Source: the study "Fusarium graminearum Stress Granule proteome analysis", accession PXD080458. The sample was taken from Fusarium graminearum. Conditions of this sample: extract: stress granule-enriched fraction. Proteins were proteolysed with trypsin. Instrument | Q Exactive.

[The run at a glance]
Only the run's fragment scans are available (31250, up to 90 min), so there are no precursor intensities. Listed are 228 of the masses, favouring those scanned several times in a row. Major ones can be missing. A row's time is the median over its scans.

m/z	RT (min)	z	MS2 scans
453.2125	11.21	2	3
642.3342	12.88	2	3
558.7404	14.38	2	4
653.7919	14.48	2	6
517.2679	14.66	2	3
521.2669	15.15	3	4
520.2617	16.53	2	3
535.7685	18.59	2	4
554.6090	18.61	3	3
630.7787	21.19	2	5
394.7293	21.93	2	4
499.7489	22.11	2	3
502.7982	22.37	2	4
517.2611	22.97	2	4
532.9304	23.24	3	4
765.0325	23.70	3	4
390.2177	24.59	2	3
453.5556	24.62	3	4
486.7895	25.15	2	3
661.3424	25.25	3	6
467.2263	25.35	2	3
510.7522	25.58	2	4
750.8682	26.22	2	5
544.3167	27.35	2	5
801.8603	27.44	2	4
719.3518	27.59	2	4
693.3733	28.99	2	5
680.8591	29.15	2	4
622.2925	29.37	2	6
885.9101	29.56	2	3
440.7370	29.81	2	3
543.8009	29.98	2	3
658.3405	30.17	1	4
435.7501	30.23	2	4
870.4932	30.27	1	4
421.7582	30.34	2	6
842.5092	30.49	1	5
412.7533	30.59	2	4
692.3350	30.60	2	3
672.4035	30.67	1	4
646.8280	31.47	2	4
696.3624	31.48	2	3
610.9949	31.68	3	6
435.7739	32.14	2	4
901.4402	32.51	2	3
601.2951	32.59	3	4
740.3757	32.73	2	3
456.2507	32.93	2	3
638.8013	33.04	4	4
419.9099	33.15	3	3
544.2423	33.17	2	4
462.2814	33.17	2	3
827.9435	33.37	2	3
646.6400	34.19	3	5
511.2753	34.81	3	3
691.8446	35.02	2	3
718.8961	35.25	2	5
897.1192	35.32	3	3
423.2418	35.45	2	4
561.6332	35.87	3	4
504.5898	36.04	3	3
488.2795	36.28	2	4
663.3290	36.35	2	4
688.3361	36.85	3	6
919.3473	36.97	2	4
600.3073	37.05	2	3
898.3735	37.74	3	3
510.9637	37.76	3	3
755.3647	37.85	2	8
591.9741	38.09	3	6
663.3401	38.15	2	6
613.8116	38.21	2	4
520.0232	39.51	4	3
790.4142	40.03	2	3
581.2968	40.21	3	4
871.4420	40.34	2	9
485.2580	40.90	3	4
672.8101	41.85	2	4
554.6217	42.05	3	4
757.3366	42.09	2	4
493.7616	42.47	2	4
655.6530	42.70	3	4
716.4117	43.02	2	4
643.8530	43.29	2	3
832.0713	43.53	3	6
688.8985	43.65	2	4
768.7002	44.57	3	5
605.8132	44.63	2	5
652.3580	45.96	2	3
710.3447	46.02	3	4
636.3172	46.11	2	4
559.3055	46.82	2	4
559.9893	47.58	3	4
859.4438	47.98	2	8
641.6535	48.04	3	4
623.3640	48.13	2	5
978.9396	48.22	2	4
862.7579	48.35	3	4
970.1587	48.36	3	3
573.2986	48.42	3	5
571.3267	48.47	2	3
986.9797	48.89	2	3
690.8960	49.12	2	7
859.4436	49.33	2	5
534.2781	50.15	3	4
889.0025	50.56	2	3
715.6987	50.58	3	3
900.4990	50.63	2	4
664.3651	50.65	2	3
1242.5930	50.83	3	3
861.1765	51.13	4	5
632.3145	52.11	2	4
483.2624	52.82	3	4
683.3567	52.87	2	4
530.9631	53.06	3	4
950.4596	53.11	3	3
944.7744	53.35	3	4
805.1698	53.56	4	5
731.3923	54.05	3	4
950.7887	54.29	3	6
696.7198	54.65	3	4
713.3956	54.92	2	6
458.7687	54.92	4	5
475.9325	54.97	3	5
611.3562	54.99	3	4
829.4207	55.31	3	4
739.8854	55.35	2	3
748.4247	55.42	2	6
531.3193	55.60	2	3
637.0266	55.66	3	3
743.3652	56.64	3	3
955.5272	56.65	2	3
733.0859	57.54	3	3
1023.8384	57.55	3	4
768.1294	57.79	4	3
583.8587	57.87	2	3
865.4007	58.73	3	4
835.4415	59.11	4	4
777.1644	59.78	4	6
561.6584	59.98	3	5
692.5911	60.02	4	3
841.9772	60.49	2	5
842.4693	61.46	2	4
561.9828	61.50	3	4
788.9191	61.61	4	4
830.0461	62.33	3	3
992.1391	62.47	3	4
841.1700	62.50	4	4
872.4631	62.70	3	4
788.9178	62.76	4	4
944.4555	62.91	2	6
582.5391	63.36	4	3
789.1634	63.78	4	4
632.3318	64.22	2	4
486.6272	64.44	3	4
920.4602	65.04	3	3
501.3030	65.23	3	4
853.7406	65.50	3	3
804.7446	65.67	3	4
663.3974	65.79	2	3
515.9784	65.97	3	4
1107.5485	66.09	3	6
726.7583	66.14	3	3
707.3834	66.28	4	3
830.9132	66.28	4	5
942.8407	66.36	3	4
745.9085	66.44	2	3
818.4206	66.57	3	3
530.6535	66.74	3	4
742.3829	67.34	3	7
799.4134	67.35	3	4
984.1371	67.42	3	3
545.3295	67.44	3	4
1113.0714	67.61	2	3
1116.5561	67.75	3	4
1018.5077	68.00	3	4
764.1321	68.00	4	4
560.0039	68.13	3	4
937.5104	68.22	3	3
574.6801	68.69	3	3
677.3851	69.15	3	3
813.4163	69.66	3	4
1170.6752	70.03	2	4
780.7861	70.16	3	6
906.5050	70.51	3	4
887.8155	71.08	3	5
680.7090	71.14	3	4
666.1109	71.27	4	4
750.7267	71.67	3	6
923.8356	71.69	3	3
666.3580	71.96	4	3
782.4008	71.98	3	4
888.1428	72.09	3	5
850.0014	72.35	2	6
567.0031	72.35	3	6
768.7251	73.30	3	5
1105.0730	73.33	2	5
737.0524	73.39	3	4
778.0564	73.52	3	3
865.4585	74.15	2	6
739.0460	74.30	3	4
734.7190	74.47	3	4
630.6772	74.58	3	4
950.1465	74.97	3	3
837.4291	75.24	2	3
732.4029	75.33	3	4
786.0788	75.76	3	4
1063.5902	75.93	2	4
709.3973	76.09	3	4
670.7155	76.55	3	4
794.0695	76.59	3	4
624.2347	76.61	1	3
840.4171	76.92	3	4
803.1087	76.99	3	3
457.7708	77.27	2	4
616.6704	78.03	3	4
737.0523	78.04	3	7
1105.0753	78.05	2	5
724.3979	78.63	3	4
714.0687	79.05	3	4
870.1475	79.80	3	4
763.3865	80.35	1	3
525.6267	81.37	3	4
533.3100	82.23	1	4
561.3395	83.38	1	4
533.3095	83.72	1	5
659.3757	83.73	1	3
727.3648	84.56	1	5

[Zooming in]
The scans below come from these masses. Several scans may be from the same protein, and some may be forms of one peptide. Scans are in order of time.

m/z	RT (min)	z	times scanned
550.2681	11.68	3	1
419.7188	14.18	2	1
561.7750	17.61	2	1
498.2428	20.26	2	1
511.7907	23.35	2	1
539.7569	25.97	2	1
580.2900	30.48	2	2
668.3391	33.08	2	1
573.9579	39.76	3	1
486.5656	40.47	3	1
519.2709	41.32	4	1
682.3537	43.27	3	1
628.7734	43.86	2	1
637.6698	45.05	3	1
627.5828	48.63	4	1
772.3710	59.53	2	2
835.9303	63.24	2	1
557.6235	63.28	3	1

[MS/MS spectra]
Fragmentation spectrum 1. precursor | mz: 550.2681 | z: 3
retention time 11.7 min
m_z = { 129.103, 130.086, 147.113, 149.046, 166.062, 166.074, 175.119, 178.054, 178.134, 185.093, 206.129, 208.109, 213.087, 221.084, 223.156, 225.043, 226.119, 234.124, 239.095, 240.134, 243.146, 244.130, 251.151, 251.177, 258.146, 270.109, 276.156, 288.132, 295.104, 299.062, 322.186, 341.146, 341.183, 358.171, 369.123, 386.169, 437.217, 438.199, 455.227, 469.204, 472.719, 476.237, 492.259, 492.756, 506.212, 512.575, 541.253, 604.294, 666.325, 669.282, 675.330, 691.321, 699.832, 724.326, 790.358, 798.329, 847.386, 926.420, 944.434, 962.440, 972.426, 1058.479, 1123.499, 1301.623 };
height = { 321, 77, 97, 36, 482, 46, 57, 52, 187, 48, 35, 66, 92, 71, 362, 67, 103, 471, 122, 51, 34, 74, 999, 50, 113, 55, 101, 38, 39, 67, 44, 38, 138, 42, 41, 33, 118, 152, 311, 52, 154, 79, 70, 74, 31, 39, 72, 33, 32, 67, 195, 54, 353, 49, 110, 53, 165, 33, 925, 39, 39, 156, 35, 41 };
Top candidate: LHPDKNPGDAQAEEK
ID confidence: 0.99
Protein: J domain-containing protein (MDCFG202_LOCUS409289, A0A9N8WWE5, Gibberella zeae)
Assignments: 251.151 = b2, 944.434 = y9, 223.156 = a2, 699.832 = y13 2+, 129.103 = y1-H2O, 455.227 = PDKN internal, 675.330 = y6, 847.386 = y8, 1058.479 = y10, 472.719 = y9 2+, 341.183 = PDK internal, 258.146 = y2-H2O, 790.358 = y7, 276.156 = y2, 147.113 = y1, 213.087 = PD internal, 476.237 = y4, 130.086 = y1-NH3, 244.130 = DK internal, 270.109 = PGD internal, 691.321 = y13-NH3 2+, 469.204 = PGDAQ internal, 185.093 = PD-CO internal, 358.171 = DKN internal, 512.575 = y14 3+, 341.146 = PGDA internal, 243.146 = KN internal, 386.169 = DAQA internal, 604.294 = y5, 926.420 = y9-H2O

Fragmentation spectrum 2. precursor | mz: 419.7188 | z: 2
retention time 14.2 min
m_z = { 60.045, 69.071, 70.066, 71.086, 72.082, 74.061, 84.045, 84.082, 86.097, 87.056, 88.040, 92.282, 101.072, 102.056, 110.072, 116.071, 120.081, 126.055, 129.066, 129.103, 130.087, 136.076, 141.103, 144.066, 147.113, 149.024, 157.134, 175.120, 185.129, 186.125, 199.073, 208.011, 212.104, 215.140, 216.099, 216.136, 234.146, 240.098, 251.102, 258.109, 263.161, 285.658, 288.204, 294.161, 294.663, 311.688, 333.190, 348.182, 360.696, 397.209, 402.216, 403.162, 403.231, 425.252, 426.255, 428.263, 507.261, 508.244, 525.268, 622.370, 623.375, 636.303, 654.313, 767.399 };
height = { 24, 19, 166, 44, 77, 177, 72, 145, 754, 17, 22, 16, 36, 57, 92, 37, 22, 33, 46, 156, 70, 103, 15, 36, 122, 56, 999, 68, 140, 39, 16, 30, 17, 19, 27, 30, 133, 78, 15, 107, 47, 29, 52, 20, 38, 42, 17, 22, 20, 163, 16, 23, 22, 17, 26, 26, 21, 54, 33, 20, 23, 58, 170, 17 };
Top candidate: AIEQYSK
ID confidence: 0.99
Protein: J domain-containing protein (MDCFG202_LOCUS409289, A0A9N8WWE5, Gibberella zeae)
Assignments: 157.134 = a2, 86.097 = imm(L/I), 654.313 = y5, 397.209 = y3, 129.103 = y1-H2O, 84.082 = imm(K-NH3), 185.129 = b2, 234.146 = y2, 147.113 = y1, 258.109 = EQ internal, 136.076 = imm(Y), 240.098 = EQ-H2O internal, 84.045 = imm(E-H2O), 130.087 = y1-NH3, 636.303 = y5-H2O, 102.056 = imm(E), 508.244 = y4-NH3, 101.072 = imm(Q), 525.268 = y4, 216.136 = y2-H2O, 60.045 = imm(S), 507.261 = y4-H2O, 767.399 = y6, 251.102 = YS internal

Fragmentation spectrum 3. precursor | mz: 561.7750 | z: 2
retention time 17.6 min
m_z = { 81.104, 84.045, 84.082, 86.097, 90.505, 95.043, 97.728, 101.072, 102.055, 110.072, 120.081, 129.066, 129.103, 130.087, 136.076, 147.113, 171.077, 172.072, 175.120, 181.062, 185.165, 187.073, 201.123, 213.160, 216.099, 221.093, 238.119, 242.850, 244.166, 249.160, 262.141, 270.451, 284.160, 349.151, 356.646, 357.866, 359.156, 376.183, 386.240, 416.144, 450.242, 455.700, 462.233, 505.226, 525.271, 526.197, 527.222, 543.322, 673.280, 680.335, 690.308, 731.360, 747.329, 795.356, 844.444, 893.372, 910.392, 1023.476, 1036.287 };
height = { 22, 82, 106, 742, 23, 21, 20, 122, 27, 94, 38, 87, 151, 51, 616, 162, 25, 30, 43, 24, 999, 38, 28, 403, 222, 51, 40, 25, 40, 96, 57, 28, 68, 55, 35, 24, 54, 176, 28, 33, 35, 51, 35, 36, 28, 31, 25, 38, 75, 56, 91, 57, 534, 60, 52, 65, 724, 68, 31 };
Top candidate: VLYGQGENDK
ID confidence: 0.99
Protein: J domain-containing protein (MDCFG202_LOCUS409289, A0A9N8WWE5, Gibberella zeae)
Assignments: 185.165 = a2, 86.097 = imm(L/I), 910.392 = y8, 136.076 = imm(Y), 747.329 = y7, 213.160 = b2, 376.183 = y3, 147.113 = y1, 129.103 = y1-H2O, 101.072 = imm(Q), 84.082 = imm(K-NH3), 690.308 = y6, 84.045 = imm(E-H2O), 673.280 = y6-NH3, 1023.476 = y9, 893.372 = y8-NH3, 262.141 = y2, 349.151 = YGQ internal, 359.156 = y3-NH3, 221.093 = YG internal, 455.700 = y8 2+, 130.087 = y1-NH3, 187.073 = GE internal, 505.226 = y4, 462.233 = LYGQ internal, 416.144 = GEND internal, 102.055 = imm(E)

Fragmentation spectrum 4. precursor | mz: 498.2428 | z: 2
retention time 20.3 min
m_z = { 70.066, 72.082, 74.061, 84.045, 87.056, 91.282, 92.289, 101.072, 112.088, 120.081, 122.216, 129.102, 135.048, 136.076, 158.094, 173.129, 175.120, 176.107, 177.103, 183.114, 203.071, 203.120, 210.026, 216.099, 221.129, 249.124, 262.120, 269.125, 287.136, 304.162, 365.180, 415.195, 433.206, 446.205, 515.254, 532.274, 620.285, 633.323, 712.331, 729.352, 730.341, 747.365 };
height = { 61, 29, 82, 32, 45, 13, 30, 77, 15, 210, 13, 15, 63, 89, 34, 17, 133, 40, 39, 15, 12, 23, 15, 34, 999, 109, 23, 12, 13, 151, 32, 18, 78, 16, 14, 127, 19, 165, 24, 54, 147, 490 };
Top candidate: TFNTVEER
ID confidence: 0.99
Protein: Alpha/beta hydrolase fold-3 domain-containing protein (FUG_LOCUS568, A0A2H3FLB7, Gibberella zeae)
Assignments: 221.129 = a2, 747.365 = y6, 120.081 = imm(F), 633.323 = y5, 304.162 = y2, 730.341 = y6-NH3, 175.120 = y1, 532.274 = y4, 249.124 = b2, 74.061 = a1, 433.206 = y3, 729.352 = y6-H2O, 87.056 = imm(N), 216.099 = NT internal, 158.094 = y1-NH3, 365.180 = y6-H2O 2+, 84.045 = imm(E-H2O), 72.082 = imm(V), 262.120 = FN internal, 415.195 = y3-H2O, 446.205 = b4-H2O, 112.088 = imm(R-NH3), 287.136 = y2-NH3

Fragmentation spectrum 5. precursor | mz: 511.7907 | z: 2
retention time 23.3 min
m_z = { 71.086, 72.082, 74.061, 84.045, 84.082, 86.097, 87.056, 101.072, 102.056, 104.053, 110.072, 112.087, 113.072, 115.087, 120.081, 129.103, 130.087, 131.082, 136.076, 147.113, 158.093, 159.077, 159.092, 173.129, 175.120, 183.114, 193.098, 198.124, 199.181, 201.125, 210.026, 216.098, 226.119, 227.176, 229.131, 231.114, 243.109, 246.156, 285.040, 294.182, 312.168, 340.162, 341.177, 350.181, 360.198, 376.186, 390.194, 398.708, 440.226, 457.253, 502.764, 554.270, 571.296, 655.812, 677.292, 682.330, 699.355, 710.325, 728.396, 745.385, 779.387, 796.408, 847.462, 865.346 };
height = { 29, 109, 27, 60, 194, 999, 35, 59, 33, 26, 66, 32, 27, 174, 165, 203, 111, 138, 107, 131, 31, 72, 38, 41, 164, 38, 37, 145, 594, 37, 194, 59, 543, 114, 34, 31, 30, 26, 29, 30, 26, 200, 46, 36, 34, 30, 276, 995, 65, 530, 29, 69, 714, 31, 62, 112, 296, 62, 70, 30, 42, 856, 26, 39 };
Top candidate: LLPQNPANR
ID confidence: 0.99
Protein: Alpha/beta hydrolase fold-3 domain-containing protein (FUG_LOCUS568, A0A2H3FLB7, Gibberella zeae)
Assignments: 86.097 = imm(L/I), 398.708 = y7 2+, 796.408 = y7, 571.296 = y5, 199.181 = a2, 226.119 = PQ internal, 457.253 = y4, 699.355 = y6, 390.194 = y7-NH3 2+, 340.162 = PQN internal, 175.120 = y1, 198.124 = PQ-CO internal, 227.176 = b2, 682.330 = y6-NH3, 554.270 = y5-NH3, 440.226 = y4-NH3, 84.045 = imm(Q-NH3), 101.072 = imm(Q), 779.387 = y7-NH3, 350.181 = y6 2+, 87.056 = imm(N), 360.198 = y3, 229.131 = y4 2+, 112.087 = imm(R-NH3), 158.093 = y1-NH3, 243.109 = QN internal

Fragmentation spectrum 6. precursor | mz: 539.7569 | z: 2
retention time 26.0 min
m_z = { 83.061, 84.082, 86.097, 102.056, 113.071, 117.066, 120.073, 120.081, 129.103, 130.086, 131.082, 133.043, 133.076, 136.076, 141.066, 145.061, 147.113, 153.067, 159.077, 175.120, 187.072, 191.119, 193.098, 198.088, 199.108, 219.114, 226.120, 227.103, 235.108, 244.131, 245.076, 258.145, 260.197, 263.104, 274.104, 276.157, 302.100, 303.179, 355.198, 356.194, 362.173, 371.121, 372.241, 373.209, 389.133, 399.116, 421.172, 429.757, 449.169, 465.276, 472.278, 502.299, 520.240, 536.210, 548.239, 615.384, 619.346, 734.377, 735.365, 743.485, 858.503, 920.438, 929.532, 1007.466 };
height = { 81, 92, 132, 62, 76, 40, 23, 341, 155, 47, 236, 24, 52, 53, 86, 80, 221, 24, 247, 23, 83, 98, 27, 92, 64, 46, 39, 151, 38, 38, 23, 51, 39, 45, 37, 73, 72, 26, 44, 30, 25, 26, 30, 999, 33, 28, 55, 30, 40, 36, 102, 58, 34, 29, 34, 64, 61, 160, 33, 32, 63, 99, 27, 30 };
Top candidate: ASGEDFVPEK
ID confidence: 0.99
Protein: Alpha/beta hydrolase fold-3 domain-containing protein (FUG_LOCUS568, A0A2H3FLB7, Gibberella zeae)
Assignments: 373.209 = y3, 120.081 = imm(F), 159.077 = b2, 131.082 = a2, 147.113 = y1, 734.377 = y6, 129.103 = y1-H2O, 227.103 = PE internal, 472.278 = y4, 920.438 = y8, 84.082 = imm(K-NH3), 198.088 = b3-H2O, 141.066 = b2-H2O, 187.072 = GE internal, 145.061 = SG internal, 276.157 = y2, 302.100 = GED internal, 199.108 = PE-CO internal, 102.056 = imm(E), 619.346 = y5, 258.145 = y2-H2O, 130.086 = y1-NH3, 263.104 = DF internal, 355.198 = y3-H2O, 117.066 = SG-CO internal, 449.169 = GEDF internal, 235.108 = DF-CO internal, 274.104 = SGE internal, 389.133 = SGED internal, 1007.466 = y9, 362.173 = DFV internal, 245.076 = ED internal

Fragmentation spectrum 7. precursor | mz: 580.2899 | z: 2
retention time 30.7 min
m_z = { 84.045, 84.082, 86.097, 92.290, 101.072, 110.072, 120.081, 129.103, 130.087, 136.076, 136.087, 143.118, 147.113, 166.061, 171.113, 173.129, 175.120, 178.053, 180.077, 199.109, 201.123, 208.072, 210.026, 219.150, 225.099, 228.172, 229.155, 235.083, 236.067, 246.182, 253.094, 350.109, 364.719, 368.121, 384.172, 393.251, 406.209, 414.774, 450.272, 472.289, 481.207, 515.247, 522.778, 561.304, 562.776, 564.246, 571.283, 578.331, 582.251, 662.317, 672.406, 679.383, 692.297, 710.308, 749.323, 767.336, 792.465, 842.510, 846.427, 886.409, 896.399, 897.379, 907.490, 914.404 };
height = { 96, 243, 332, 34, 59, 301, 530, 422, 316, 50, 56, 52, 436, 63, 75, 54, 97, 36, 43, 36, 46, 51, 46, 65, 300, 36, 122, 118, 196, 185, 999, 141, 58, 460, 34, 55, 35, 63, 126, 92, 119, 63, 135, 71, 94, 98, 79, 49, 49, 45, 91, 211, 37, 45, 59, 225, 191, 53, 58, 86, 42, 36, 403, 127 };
Top candidate: DHDLTQGFVK
ID confidence: 0.99
Protein: Alpha/beta hydrolase fold-3 domain-containing protein (FUG_LOCUS568, A0A2H3FLB7, Gibberella zeae)
Assignments: 253.094 = b2, 120.081 = imm(F), 368.121 = b3, 147.113 = y1, 129.103 = y1-H2O, 907.490 = y8, 86.097 = imm(L/I), 130.087 = y1-NH3, 110.072 = imm(H), 225.099 = a2, 84.082 = imm(K-NH3), 767.336 = b7, 679.383 = y6, 792.465 = y7, 246.182 = y2, 350.109 = b3-H2O, 522.778 = y9 2+, 914.404 = b8, 450.272 = y4, 229.155 = y2-NH3, 481.207 = b4, 235.083 = b2-H2O, 564.246 = b5-H2O, 84.045 = imm(Q-NH3), 886.409 = a8, 571.283 = p-H2O 2+, 561.304 = y5-NH3, 749.323 = b7-H2O, 101.072 = imm(Q), 393.251 = y3, 578.331 = y5, 582.251 = b5, 710.308 = b6, 896.399 = b8-H2O, 692.297 = b6-H2O, 228.172 = y2-H2O, 897.379 = b8-NH3, 384.172 = b7 2+

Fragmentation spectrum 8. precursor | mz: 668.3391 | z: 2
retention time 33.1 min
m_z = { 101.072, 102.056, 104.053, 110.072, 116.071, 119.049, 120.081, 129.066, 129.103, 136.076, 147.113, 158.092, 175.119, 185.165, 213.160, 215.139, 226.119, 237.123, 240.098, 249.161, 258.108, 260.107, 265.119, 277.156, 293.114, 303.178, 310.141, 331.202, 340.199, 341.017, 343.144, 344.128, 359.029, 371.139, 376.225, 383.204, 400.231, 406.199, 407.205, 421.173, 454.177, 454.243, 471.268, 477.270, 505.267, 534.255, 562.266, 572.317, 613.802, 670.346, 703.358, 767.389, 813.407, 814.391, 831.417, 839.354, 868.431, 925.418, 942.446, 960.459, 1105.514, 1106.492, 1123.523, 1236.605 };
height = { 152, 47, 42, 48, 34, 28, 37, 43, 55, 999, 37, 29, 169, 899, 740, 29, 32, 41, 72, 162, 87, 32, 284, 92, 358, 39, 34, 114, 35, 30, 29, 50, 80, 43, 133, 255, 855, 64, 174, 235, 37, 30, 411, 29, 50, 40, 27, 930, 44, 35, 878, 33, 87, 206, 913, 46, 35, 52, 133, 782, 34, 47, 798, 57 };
Top candidate: VLYEQMTAPGAR
ID confidence: 0.99
Protein: Alpha/beta hydrolase fold-3 domain-containing protein (FUG_LOCUS568, A0A2H3FLB7, Gibberella zeae)
Assignments: 136.076 = imm(Y), 572.317 = y6, 831.417 = y8, 185.165 = a2, 703.358 = y7, 400.231 = y4, 1123.523 = y10, 960.459 = y9, 213.160 = b2, 471.268 = y5, 293.114 = YE internal, 265.119 = YE-CO internal, 383.204 = y4-NH3, 421.173 = YEQ internal, 814.391 = y8-NH3, 407.205 = y8-H2O 2+, 175.119 = y1, 249.161 = LY-CO internal, 101.072 = imm(Q), 376.225 = b3, 942.446 = y9-H2O, 277.156 = LY internal, 258.108 = EQ internal, 813.407 = y8-H2O, 240.098 = EQ-H2O internal, 406.199 = LYE internal, 1236.605 = y11, 505.267 = b4, 1106.492 = y10-NH3, 102.056 = imm(E), 129.066 = GA internal, 104.053 = imm(M), 534.255 = LYEQ internal, 303.178 = y3, 1105.514 = y10-H2O, 226.119 = APG internal, 260.107 = QM internal, 454.243 = y5-NH3, 477.270 = a4, 158.092 = y1-NH3, 562.266 = y10 2+

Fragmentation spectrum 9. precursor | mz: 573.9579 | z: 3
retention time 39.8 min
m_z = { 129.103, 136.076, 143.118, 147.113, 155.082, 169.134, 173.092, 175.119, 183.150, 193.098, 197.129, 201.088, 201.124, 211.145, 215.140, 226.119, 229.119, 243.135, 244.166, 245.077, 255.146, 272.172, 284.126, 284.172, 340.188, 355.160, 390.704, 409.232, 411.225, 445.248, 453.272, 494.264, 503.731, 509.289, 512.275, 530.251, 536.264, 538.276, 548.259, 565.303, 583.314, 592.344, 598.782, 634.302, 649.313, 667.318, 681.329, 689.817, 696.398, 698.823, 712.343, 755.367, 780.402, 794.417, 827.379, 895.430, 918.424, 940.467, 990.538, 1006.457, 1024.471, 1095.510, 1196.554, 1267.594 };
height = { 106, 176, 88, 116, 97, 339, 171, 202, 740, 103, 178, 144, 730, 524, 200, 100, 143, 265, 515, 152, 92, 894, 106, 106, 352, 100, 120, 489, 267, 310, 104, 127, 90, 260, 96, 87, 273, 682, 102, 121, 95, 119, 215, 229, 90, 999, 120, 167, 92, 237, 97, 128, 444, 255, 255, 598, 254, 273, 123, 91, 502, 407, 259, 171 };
Top candidate: LPLEATAEDLEEHPR
ID confidence: 0.99
Protein: Alpha/beta hydrolase fold-3 domain-containing protein (FUG_LOCUS568, A0A2H3FLB7, Gibberella zeae)
Assignments: 667.318 = y5, 272.172 = y2, 183.150 = a2, 201.124 = DL-CO internal, 538.276 = y4, 895.430 = y7, 211.145 = b2, 1024.471 = y8, 409.232 = y3, 780.402 = y6, 1095.510 = y9, 340.188 = PLE internal, 940.467 = b9, 536.264 = y14 3+, 411.225 = PLEA internal, 243.135 = LE internal, 1196.554 = y10, 698.823 = y12 2+, 634.302 = y11 2+, 598.782 = y10 2+, 175.119 = y1, 215.140 = LE-CO internal, 173.092 = AT internal, 1267.594 = y11, 689.817 = y12-H2O 2+, 245.077 = ED internal, 201.088 = EA internal, 229.119 = DL internal, 755.367 = y13 2+, 390.704 = y6 2+, 453.272 = b4, 548.259 = y9 2+, 155.082 = AT-H2O internal, 512.275 = PLEAT internal, 583.314 = PLEATA internal, 696.398 = b7, 255.146 = y2-NH3, 1006.457 = y8-H2O, 649.313 = y5-H2O, 503.731 = y8-H2O 2+

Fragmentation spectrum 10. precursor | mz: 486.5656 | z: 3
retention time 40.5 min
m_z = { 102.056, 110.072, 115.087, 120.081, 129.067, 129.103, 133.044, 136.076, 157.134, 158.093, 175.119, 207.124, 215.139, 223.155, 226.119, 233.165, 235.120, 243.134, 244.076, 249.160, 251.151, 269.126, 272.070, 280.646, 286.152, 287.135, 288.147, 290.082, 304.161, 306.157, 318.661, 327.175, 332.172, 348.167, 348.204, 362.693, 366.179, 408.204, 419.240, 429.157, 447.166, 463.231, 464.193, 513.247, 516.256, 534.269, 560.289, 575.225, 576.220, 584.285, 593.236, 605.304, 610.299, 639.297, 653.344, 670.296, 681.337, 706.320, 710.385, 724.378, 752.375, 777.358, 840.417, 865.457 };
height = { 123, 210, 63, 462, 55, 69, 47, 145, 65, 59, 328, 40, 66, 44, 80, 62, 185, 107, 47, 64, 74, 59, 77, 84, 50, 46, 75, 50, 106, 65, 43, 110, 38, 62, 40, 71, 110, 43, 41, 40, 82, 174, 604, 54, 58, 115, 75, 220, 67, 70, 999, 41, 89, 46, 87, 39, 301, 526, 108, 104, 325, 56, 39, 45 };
Top candidate: APHLDFALEC[+57.0215]ER
ID confidence: 0.99
Protein: Alpha/beta hydrolase fold-3 domain-containing protein (FUG_LOCUS568, A0A2H3FLB7, Gibberella zeae)
Assignments: 593.236 = y4, 464.193 = y3, 706.320 = y5, 120.081 = imm(F), 175.119 = y1, 752.375 = b7, 681.337 = b6, 575.225 = y4-H2O, 110.072 = imm(H), 235.120 = PH internal, 463.231 = PHLD internal, 102.056 = imm(E), 534.269 = b5, 366.179 = HLD internal, 243.134 = LE internal, 304.161 = y2, 724.378 = a7, 610.299 = PHLDF internal, 653.344 = a6, 447.166 = y3-NH3, 272.070 = EC[+57.0215]-H2O internal, 288.147 = b3-H2O, 251.151 = HL internal, 215.139 = LE-CO internal, 306.157 = b3, 158.093 = y1-NH3, 516.256 = b5-H2O, 777.358 = y6, 513.247 = HLDF internal, 290.082 = EC[+57.0215] internal, 286.152 = y2-H2O, 133.044 = imm(C(cam)), 287.135 = y2-NH3, 865.457 = b8, 223.155 = HL-CO internal, 419.240 = b4, 348.204 = PHL internal, 207.124 = PH-CO internal

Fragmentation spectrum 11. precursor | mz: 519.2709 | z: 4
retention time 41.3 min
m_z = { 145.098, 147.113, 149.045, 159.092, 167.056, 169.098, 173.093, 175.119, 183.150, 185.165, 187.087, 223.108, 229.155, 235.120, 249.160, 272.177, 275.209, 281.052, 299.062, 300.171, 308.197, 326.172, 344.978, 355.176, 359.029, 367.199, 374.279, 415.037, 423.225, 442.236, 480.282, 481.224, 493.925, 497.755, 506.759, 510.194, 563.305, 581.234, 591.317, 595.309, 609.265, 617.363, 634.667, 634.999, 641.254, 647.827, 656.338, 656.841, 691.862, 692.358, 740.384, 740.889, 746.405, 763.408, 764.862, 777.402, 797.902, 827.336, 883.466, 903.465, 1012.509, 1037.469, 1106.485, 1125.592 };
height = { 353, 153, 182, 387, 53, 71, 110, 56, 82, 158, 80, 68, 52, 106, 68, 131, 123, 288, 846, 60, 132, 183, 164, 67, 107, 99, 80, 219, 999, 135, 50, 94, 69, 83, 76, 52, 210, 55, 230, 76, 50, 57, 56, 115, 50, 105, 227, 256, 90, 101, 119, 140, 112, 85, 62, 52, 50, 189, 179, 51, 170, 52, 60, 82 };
Top candidate: TAPPLDPAWLEHENEVKK
ID confidence: 0.99
Protein: Alpha/beta hydrolase fold-3 domain-containing protein (FUG_LOCUS568, A0A2H3FLB7, Gibberella zeae)
Assignments: 423.225 = PPLD internal, 159.092 = imm(W), 145.098 = a2, 656.841 = y10 2+ isotope, 591.317 = PPLDPA internal, 656.338 = y10 2+, 563.305 = y9 2+, 326.172 = PLD internal, 883.466 = y7, 1012.509 = y8, 147.113 = y1, 740.889 = y12 2+ isotope, 442.236 = y7 2+, 308.197 = PPL internal, 275.209 = y2, 740.384 = y12 2+, 634.999 = y16 3+ isotope, 746.405 = y6, 173.093 = b2, 647.827 = y10-NH3 2+, 692.358 = b7, 367.199 = b4, 691.862 = y11 2+, 763.408 = b8, 497.755 = y8-H2O 2+, 1125.592 = y9, 374.279 = y3, 506.759 = y8 2+, 595.309 = b6, 493.925 = y12 3+, 355.176 = PAW internal, 617.363 = y5, 634.667 = y16 3+, 510.194 = EHEN internal, 797.902 = y13 2+, 480.282 = b5

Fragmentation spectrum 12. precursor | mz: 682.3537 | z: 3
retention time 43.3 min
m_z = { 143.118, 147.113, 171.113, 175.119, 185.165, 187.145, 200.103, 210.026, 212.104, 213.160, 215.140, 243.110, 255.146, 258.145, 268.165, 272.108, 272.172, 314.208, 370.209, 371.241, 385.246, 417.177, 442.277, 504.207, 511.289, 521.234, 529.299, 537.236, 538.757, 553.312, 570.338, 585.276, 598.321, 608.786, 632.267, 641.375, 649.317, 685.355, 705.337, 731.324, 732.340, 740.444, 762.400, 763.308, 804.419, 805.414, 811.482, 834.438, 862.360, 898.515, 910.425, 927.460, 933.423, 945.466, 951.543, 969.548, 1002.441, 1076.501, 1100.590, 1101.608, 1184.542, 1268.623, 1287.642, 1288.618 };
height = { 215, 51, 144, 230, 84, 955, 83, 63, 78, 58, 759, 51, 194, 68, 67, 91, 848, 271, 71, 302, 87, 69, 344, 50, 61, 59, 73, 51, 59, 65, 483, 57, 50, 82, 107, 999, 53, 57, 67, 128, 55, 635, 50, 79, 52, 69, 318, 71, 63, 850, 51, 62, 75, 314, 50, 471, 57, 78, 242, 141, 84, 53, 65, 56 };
Top candidate: TIVAGSSSGGQMASAVAQAVPR
ID confidence: 0.99
Protein: Alpha/beta hydrolase fold-3 domain-containing protein (FUG_LOCUS568, A0A2H3FLB7, Gibberella zeae)
Assignments: 641.375 = y6, 187.145 = a2, 898.515 = y9, 272.172 = y2, 215.140 = b2, 740.444 = y7, 570.338 = y5, 969.548 = y10, 442.277 = y4, 811.482 = y8, 945.466 = b11, 371.241 = y3, 314.208 = b3, 1100.590 = y11, 175.119 = y1, 143.118 = VA-CO internal, 255.146 = y2-NH3, 171.113 = VA internal, 385.246 = b4, 185.165 = IV-CO internal, 200.103 = AQ internal, 1076.501 = b12, 529.299 = b6, 370.209 = AVAQ internal, 258.145 = SAV internal, 268.165 = AVP internal, 553.312 = y5-NH3, 927.460 = b11-H2O, 511.289 = b6-H2O, 213.160 = IV internal, 685.355 = b8-H2O, 243.110 = GGQ internal, 951.543 = y10-H2O, 598.321 = b7-H2O

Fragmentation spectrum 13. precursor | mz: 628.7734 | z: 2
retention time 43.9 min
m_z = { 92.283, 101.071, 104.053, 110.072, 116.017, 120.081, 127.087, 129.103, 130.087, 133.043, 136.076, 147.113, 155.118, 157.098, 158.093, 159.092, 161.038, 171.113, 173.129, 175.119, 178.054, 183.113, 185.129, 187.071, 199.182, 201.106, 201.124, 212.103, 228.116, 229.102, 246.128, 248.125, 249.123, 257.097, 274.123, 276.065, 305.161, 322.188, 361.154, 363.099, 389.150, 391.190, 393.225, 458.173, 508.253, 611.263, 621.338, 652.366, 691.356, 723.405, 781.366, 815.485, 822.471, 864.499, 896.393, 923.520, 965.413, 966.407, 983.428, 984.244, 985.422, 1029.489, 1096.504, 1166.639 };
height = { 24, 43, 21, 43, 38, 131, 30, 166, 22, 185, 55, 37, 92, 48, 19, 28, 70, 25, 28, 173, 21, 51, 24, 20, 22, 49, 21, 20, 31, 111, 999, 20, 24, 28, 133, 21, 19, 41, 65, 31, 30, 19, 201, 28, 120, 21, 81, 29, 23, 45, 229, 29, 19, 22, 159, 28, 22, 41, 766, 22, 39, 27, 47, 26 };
Top candidate: C[+57.0215]LSDC[+57.0215]LDAFR
ID confidence: 0.99
Protein: Alpha/beta hydrolase fold-3 domain-containing protein (FUG_LOCUS568, A0A2H3FLB7, Gibberella zeae)
Assignments: 246.128 = a2, 983.428 = y8, 781.366 = y6, 393.225 = y3, 133.043 = a1, 175.119 = y1, 896.393 = y7, 274.123 = b2, 120.081 = imm(F), 508.253 = y4, 621.338 = y5, 361.154 = b3, 183.113 = LS-H2O internal, 1096.504 = y9, 322.188 = y2, 966.407 = y8-NH3, 363.099 = SDC[+57.0215] internal, 389.150 = DC[+57.0215]L internal, 173.129 = LS-CO internal, 458.173 = b4-H2O, 965.413 = y8-H2O, 201.124 = LS internal, 276.065 = DC[+57.0215] internal, 187.071 = DA internal, 391.190 = y6 2+, 158.093 = y1-NH3, 305.161 = y2-NH3

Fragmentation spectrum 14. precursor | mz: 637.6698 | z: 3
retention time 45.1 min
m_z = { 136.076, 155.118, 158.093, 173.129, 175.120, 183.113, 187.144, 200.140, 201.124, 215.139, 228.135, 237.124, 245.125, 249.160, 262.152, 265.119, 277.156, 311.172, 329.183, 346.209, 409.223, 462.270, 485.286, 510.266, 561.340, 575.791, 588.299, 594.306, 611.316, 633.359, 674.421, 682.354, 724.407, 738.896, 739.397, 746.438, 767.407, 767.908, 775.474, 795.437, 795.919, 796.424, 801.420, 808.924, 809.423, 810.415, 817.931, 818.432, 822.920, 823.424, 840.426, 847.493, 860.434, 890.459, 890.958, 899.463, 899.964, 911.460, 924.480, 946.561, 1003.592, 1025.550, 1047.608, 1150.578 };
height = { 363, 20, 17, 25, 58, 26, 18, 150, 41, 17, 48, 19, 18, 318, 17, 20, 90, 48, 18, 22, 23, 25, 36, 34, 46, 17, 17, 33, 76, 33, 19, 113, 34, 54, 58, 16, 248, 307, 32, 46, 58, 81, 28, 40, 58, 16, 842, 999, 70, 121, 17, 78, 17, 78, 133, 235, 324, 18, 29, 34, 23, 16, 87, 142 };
Top candidate: IYTGLGRPEEALTTFSR
ID confidence: 0.99
Protein: J domain-containing protein (MDCFG202_LOCUS409289, A0A9N8WWE5, Gibberella zeae)
Assignments: 818.432 = y15 2+ isotope, 817.931 = y15 2+, 136.076 = imm(Y), 899.964 = y16 2+ isotope, 249.160 = a2, 767.908 = y14 2+ isotope, 767.407 = y14 2+, 899.463 = y16 2+, 1150.578 = y10, 890.958 = y16-H2O 2+ isotope, 682.354 = y12 2+, 277.156 = b2, 890.459 = y16-H2O 2+, 611.316 = y5, 175.120 = y1, 809.423 = y15-NH3 2+, 739.397 = y13 2+ isotope, 738.896 = y13 2+, 228.135 = GLG internal, 795.437 = y7, 808.924 = y15-H2O 2+, 510.266 = y4, 724.407 = y6, 594.306 = b11 2+, 924.480 = y8, 409.223 = y3, 265.119 = YT internal, 237.124 = YT-CO internal, 245.125 = y2-NH3, 329.183 = TGLG internal, 187.144 = LT-CO internal, 215.139 = LT internal, 575.791 = y10 2+, 262.152 = y2, 860.434 = b16-NH3 2+, 158.093 = y1-NH3

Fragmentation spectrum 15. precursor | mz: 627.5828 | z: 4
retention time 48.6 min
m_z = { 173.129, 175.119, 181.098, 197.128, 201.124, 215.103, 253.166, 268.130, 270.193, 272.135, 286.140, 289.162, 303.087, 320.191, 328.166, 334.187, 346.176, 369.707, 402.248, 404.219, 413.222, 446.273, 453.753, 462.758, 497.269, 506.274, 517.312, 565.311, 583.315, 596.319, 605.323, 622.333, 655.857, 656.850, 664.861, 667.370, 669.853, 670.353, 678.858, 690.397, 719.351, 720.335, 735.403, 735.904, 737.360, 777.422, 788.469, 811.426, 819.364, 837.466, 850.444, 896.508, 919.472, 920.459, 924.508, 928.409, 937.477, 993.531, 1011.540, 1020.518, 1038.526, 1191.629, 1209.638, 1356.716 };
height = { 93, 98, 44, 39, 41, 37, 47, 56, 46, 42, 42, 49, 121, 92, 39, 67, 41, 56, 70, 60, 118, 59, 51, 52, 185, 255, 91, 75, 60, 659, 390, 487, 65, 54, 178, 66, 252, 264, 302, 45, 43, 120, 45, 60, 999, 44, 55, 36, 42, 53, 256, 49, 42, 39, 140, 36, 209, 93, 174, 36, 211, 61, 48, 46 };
Top candidate: LRPYHASVSPTFITSLN[+0.9840]GYLNR
ID confidence: 0.99
Protein: Alpha/beta hydrolase fold-3 domain-containing protein (FUG_LOCUS568, A0A2H3FLB7, Gibberella zeae)
Assignments: 737.360 = y6, 596.319 = b11-H2O 2+, 622.333 = y5, 605.323 = b11 2+, 678.858 = b12 2+, 670.353 = b12-H2O 2+ isotope, 850.444 = y7, 506.274 = b9 2+, 669.853 = b12-H2O 2+, 1038.526 = y9, 937.477 = y8, 497.269 = b9-H2O 2+, 1011.540 = b9, 924.508 = b8, 720.335 = y6-NH3, 413.222 = b7 2+, 175.119 = y1, 993.531 = b9-H2O, 173.129 = SL-CO internal, 565.311 = y4, 402.248 = y3, 334.187 = b5 2+, 667.370 = b5, 1191.629 = b11-H2O, 404.219 = b7-H2O 2+, 735.904 = b13 2+ isotope, 268.130 = SPT-H2O internal, 369.707 = b6 2+, 462.758 = b8 2+, 453.753 = b8-H2O 2+, 896.508 = a8, 289.162 = y2, 1209.638 = b11, 253.166 = b2-NH3, 1356.716 = b12, 270.193 = b2, 735.403 = b13 2+, 286.140 = SPT internal, 272.135 = y2-NH3, 919.472 = y8-H2O, 346.176 = PTF internal, 201.124 = SL internal, 328.166 = PTF-H2O internal, 1020.518 = y9-H2O

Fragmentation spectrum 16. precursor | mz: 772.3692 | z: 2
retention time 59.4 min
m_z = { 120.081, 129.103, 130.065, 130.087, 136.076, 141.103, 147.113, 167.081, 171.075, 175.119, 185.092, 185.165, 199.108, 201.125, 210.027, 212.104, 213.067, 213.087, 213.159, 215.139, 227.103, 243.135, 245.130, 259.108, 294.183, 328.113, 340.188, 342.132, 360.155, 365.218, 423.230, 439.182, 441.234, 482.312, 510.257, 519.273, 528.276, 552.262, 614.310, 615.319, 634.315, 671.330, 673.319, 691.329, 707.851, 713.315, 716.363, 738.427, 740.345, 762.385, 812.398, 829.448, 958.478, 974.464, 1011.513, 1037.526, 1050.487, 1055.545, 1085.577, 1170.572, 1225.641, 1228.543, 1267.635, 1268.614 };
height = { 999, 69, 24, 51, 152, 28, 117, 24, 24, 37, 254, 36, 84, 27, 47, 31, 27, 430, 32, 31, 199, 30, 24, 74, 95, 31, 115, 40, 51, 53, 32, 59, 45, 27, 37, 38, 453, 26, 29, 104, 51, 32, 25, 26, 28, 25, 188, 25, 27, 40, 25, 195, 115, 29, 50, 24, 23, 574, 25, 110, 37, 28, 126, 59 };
Top candidate: [+42.0106]-SFPDPELTSYAFK
ID confidence: 0.99
Protein: Alpha/beta hydrolase fold-3 domain-containing protein (FUG_LOCUS568, A0A2H3FLB7, Gibberella zeae)
Assignments: 120.081 = imm(F), 1055.545 = y9, 213.087 = PD internal, 185.092 = PD-CO internal, 227.103 = PE internal, 829.448 = y7, 716.363 = y6, 136.076 = imm(Y), 1267.635 = y11, 147.113 = y1, 340.188 = PEL internal, 1170.572 = y10, 615.319 = y5, 294.183 = y2, 199.108 = PE-CO internal, 259.108 = b2-H2O, 129.103 = y1-H2O, 439.182 = PDPE internal, 365.218 = y3, 130.087 = y1-NH3, 360.155 = FPD internal, 634.315 = y11 2+, 441.234 = PELT internal, 342.132 = DPE internal, 519.273 = y9-H2O 2+, 215.139 = LT internal, 243.135 = EL internal, 707.851 = y12 2+, 691.329 = PELTSY internal, 1037.526 = y9-H2O, 245.130 = FP internal

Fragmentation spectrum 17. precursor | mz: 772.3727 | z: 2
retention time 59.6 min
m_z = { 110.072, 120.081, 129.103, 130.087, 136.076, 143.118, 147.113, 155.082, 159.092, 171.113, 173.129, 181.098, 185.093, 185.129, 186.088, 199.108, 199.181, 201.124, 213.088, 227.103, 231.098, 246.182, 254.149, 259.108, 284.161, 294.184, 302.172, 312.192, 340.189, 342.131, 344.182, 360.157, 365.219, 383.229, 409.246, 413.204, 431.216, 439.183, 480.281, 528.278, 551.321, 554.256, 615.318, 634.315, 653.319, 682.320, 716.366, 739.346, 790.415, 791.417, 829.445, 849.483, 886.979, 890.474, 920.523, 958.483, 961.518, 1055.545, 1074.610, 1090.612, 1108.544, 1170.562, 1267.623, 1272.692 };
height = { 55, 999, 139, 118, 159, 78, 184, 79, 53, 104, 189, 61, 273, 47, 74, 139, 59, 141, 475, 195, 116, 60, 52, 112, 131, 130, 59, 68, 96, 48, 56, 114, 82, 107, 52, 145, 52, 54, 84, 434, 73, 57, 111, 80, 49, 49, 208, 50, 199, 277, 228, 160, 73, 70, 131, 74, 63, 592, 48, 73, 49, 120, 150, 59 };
The same precursor as scan 16 and at about the same time. Shared peaks include that scan's y3, y5, y6, y7, y9, y10, y11 and y11 2+.
Top candidate: [+42.0106]-SFPDPELTSYAFK
ID confidence: 0.99
Protein: Alpha/beta hydrolase fold-3 domain-containing protein (FUG_LOCUS568, A0A2H3FLB7, Gibberella zeae)
Assignments: 120.081 = imm(F), 1055.545 = y9, 213.088 = PD internal, 528.278 = y4, 185.093 = PD-CO internal, 829.445 = y7, 716.366 = y6, 227.103 = PE internal, 147.113 = y1, 136.076 = imm(Y), 1267.623 = y11, 129.103 = y1-H2O, 199.108 = PE-CO internal, 284.161 = LTS-H2O internal, 294.184 = y2, 1170.562 = y10, 130.087 = y1-NH3, 360.157 = FPD internal, 259.108 = b2-H2O, 615.318 = y5, 340.189 = PEL internal, 365.219 = y3, 634.315 = y11 2+, 958.483 = y8, 302.172 = LTS internal, 344.182 = ELT internal, 439.183 = PDPE internal, 431.216 = ELTS internal, 653.319 = PDPELT internal, 342.131 = DPE internal

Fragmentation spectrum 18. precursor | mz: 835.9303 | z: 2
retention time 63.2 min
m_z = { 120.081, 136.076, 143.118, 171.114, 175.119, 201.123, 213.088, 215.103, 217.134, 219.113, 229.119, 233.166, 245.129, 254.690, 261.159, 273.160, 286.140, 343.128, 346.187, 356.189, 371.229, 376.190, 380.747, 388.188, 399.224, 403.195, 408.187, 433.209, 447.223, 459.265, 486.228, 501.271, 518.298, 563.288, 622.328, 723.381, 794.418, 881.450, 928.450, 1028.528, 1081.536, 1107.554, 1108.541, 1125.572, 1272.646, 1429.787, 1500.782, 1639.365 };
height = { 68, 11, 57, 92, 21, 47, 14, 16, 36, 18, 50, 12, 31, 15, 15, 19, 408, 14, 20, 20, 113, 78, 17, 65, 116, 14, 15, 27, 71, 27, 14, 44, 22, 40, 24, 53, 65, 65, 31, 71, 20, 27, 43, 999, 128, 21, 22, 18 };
Top candidate: AVDLFPFSATYLGNR
ID confidence: 0.99
Protein: J domain-containing protein (MDCFG202_LOCUS409289, A0A9N8WWE5, Gibberella zeae)
Assignments: 1125.572 = y10, 286.140 = b3, 1272.646 = y11, 399.224 = b4, 371.229 = a4, 171.114 = b2, 376.190 = DLF internal, 1028.528 = y9, 120.081 = imm(F), 794.418 = y7, 881.450 = y8, 143.118 = a2, 723.381 = y6, 229.119 = DL internal, 201.123 = DL-CO internal, 1108.541 = y10-NH3, 563.288 = y10 2+, 217.134 = FP-CO internal, 245.129 = FP internal, 459.265 = y4, 1107.554 = y10-H2O, 622.328 = y5, 175.119 = y1, 346.187 = y3, 215.103 = VD internal, 261.159 = LF internal, 233.166 = LF-CO internal, 136.076 = imm(Y)

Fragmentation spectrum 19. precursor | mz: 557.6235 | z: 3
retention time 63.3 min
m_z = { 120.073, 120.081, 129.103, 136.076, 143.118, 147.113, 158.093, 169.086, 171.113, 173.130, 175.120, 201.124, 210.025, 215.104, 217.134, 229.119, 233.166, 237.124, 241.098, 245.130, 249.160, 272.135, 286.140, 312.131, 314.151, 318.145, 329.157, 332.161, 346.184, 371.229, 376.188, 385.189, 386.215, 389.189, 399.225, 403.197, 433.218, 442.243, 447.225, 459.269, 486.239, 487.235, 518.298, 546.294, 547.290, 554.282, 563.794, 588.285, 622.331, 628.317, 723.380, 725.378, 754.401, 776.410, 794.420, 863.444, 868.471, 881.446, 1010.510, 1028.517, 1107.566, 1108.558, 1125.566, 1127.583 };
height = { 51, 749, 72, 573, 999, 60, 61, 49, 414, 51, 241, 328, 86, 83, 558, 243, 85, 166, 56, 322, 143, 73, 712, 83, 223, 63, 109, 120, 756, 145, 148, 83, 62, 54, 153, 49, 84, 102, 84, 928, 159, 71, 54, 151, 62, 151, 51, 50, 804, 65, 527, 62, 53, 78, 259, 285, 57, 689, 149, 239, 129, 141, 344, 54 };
Same neutral mass as scan 18, in a different charge state and at about the same time. Recurring here: scan 18's y3, y4, y5, y6, y7, y8, y9 and y10.
Top candidate: AVDLFPFSATYLGNR
ID confidence: 0.99
Protein: J domain-containing protein (MDCFG202_LOCUS409289, A0A9N8WWE5, Gibberella zeae)
Assignments: 143.118 = a2, 459.269 = y4, 622.331 = y5, 346.184 = y3, 120.081 = imm(F), 286.140 = b3, 881.446 = y8, 136.076 = imm(Y), 217.134 = FP-CO internal, 723.380 = y6, 171.113 = b2, 1125.566 = y10, 201.124 = DL-CO internal, 245.130 = FP internal, 863.444 = y8-H2O, 794.420 = y7, 229.119 = DL internal, 175.120 = y1, 1028.517 = y9, 314.151 = PFS-H2O internal, 399.225 = b4, 554.282 = y10-H2O 2+, 546.294 = b5, 1010.510 = y9-H2O, 376.188 = DLF internal, 371.229 = a4, 1107.566 = y10-H2O, 332.161 = PFS internal, 329.157 = y3-NH3, 442.243 = y4-NH3, 215.104 = VD internal, 776.410 = y7-H2O, 272.135 = y2-NH3, 628.317 = y11-NH3 2+, 158.093 = y1-NH3, 518.298 = a5, 403.197 = PFSA internal

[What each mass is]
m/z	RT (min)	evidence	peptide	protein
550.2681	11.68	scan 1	LHPDKNPGDAQAEEK	J domain-containing protein (A0A9N8WWE5)
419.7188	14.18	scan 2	AIEQYSK	J domain-containing protein (A0A9N8WWE5)
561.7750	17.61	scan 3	VLYGQGENDK	J domain-containing protein (A0A9N8WWE5)
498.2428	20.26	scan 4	TFNTVEER	Alpha/beta hydrolase fold-3 domain-containing protein (A0A2H3FLB7)
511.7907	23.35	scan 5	LLPQNPANR	Alpha/beta hydrolase fold-3 domain-containing protein (A0A2H3FLB7)
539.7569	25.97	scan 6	ASGEDFVPEK	Alpha/beta hydrolase fold-3 domain-containing protein (A0A2H3FLB7)
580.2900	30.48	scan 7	DHDLTQGFVK	Alpha/beta hydrolase fold-3 domain-containing protein (A0A2H3FLB7)
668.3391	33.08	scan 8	VLYEQMTAPGAR	Alpha/beta hydrolase fold-3 domain-containing protein (A0A2H3FLB7)
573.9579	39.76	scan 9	LPLEATAEDLEEHPR	Alpha/beta hydrolase fold-3 domain-containing protein (A0A2H3FLB7)
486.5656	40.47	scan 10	APHLDFALEC[+57.0215]ER	Alpha/beta hydrolase fold-3 domain-containing protein (A0A2H3FLB7)
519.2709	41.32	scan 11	TAPPLDPAWLEHENEVKK	Alpha/beta hydrolase fold-3 domain-containing protein (A0A2H3FLB7)
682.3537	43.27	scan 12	TIVAGSSSGGQMASAVAQAVPR	Alpha/beta hydrolase fold-3 domain-containing protein (A0A2H3FLB7)
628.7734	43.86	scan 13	C[+57.0215]LSDC[+57.0215]LDAFR	Alpha/beta hydrolase fold-3 domain-containing protein (A0A2H3FLB7)
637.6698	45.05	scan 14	IYTGLGRPEEALTTFSR	J domain-containing protein (A0A9N8WWE5)
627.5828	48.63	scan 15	LRPYHASVSPTFITSLN[+0.9840]GYLNR	Alpha/beta hydrolase fold-3 domain-containing protein (A0A2H3FLB7)
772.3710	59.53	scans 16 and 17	[+42.0106]-SFPDPELTSYAFK	Alpha/beta hydrolase fold-3 domain-containing protein (A0A2H3FLB7)
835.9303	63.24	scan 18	AVDLFPFSATYLGNR	J domain-containing protein (A0A9N8WWE5)
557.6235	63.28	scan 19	AVDLFPFSATYLGNR	J domain-containing protein (A0A9N8WWE5)

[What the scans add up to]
- Scans 1, 2, 3, 14, 18 and 19: 5 peptides of J domain-containing protein (MDCFG202_LOCUS409289, A0A9N8WWE5, Gibberella zeae). These scans cover residues 215-236, 273-289, 392-401 and 582-596 of its 698 residues.
- Scans 4, 5, 6, 7, 8, 9, 10, 11, 12, 13, 15, 16 and 17: 12 peptides of Alpha/beta hydrolase fold-3 domain-containing protein (FUG_LOCUS568, A0A2H3FLB7, Gibberella zeae). These scans cover residues 2-32, 38-45, 55-76, 149-167, 176-197, 214-245, 255-269 and 314-325 of its 339 residues.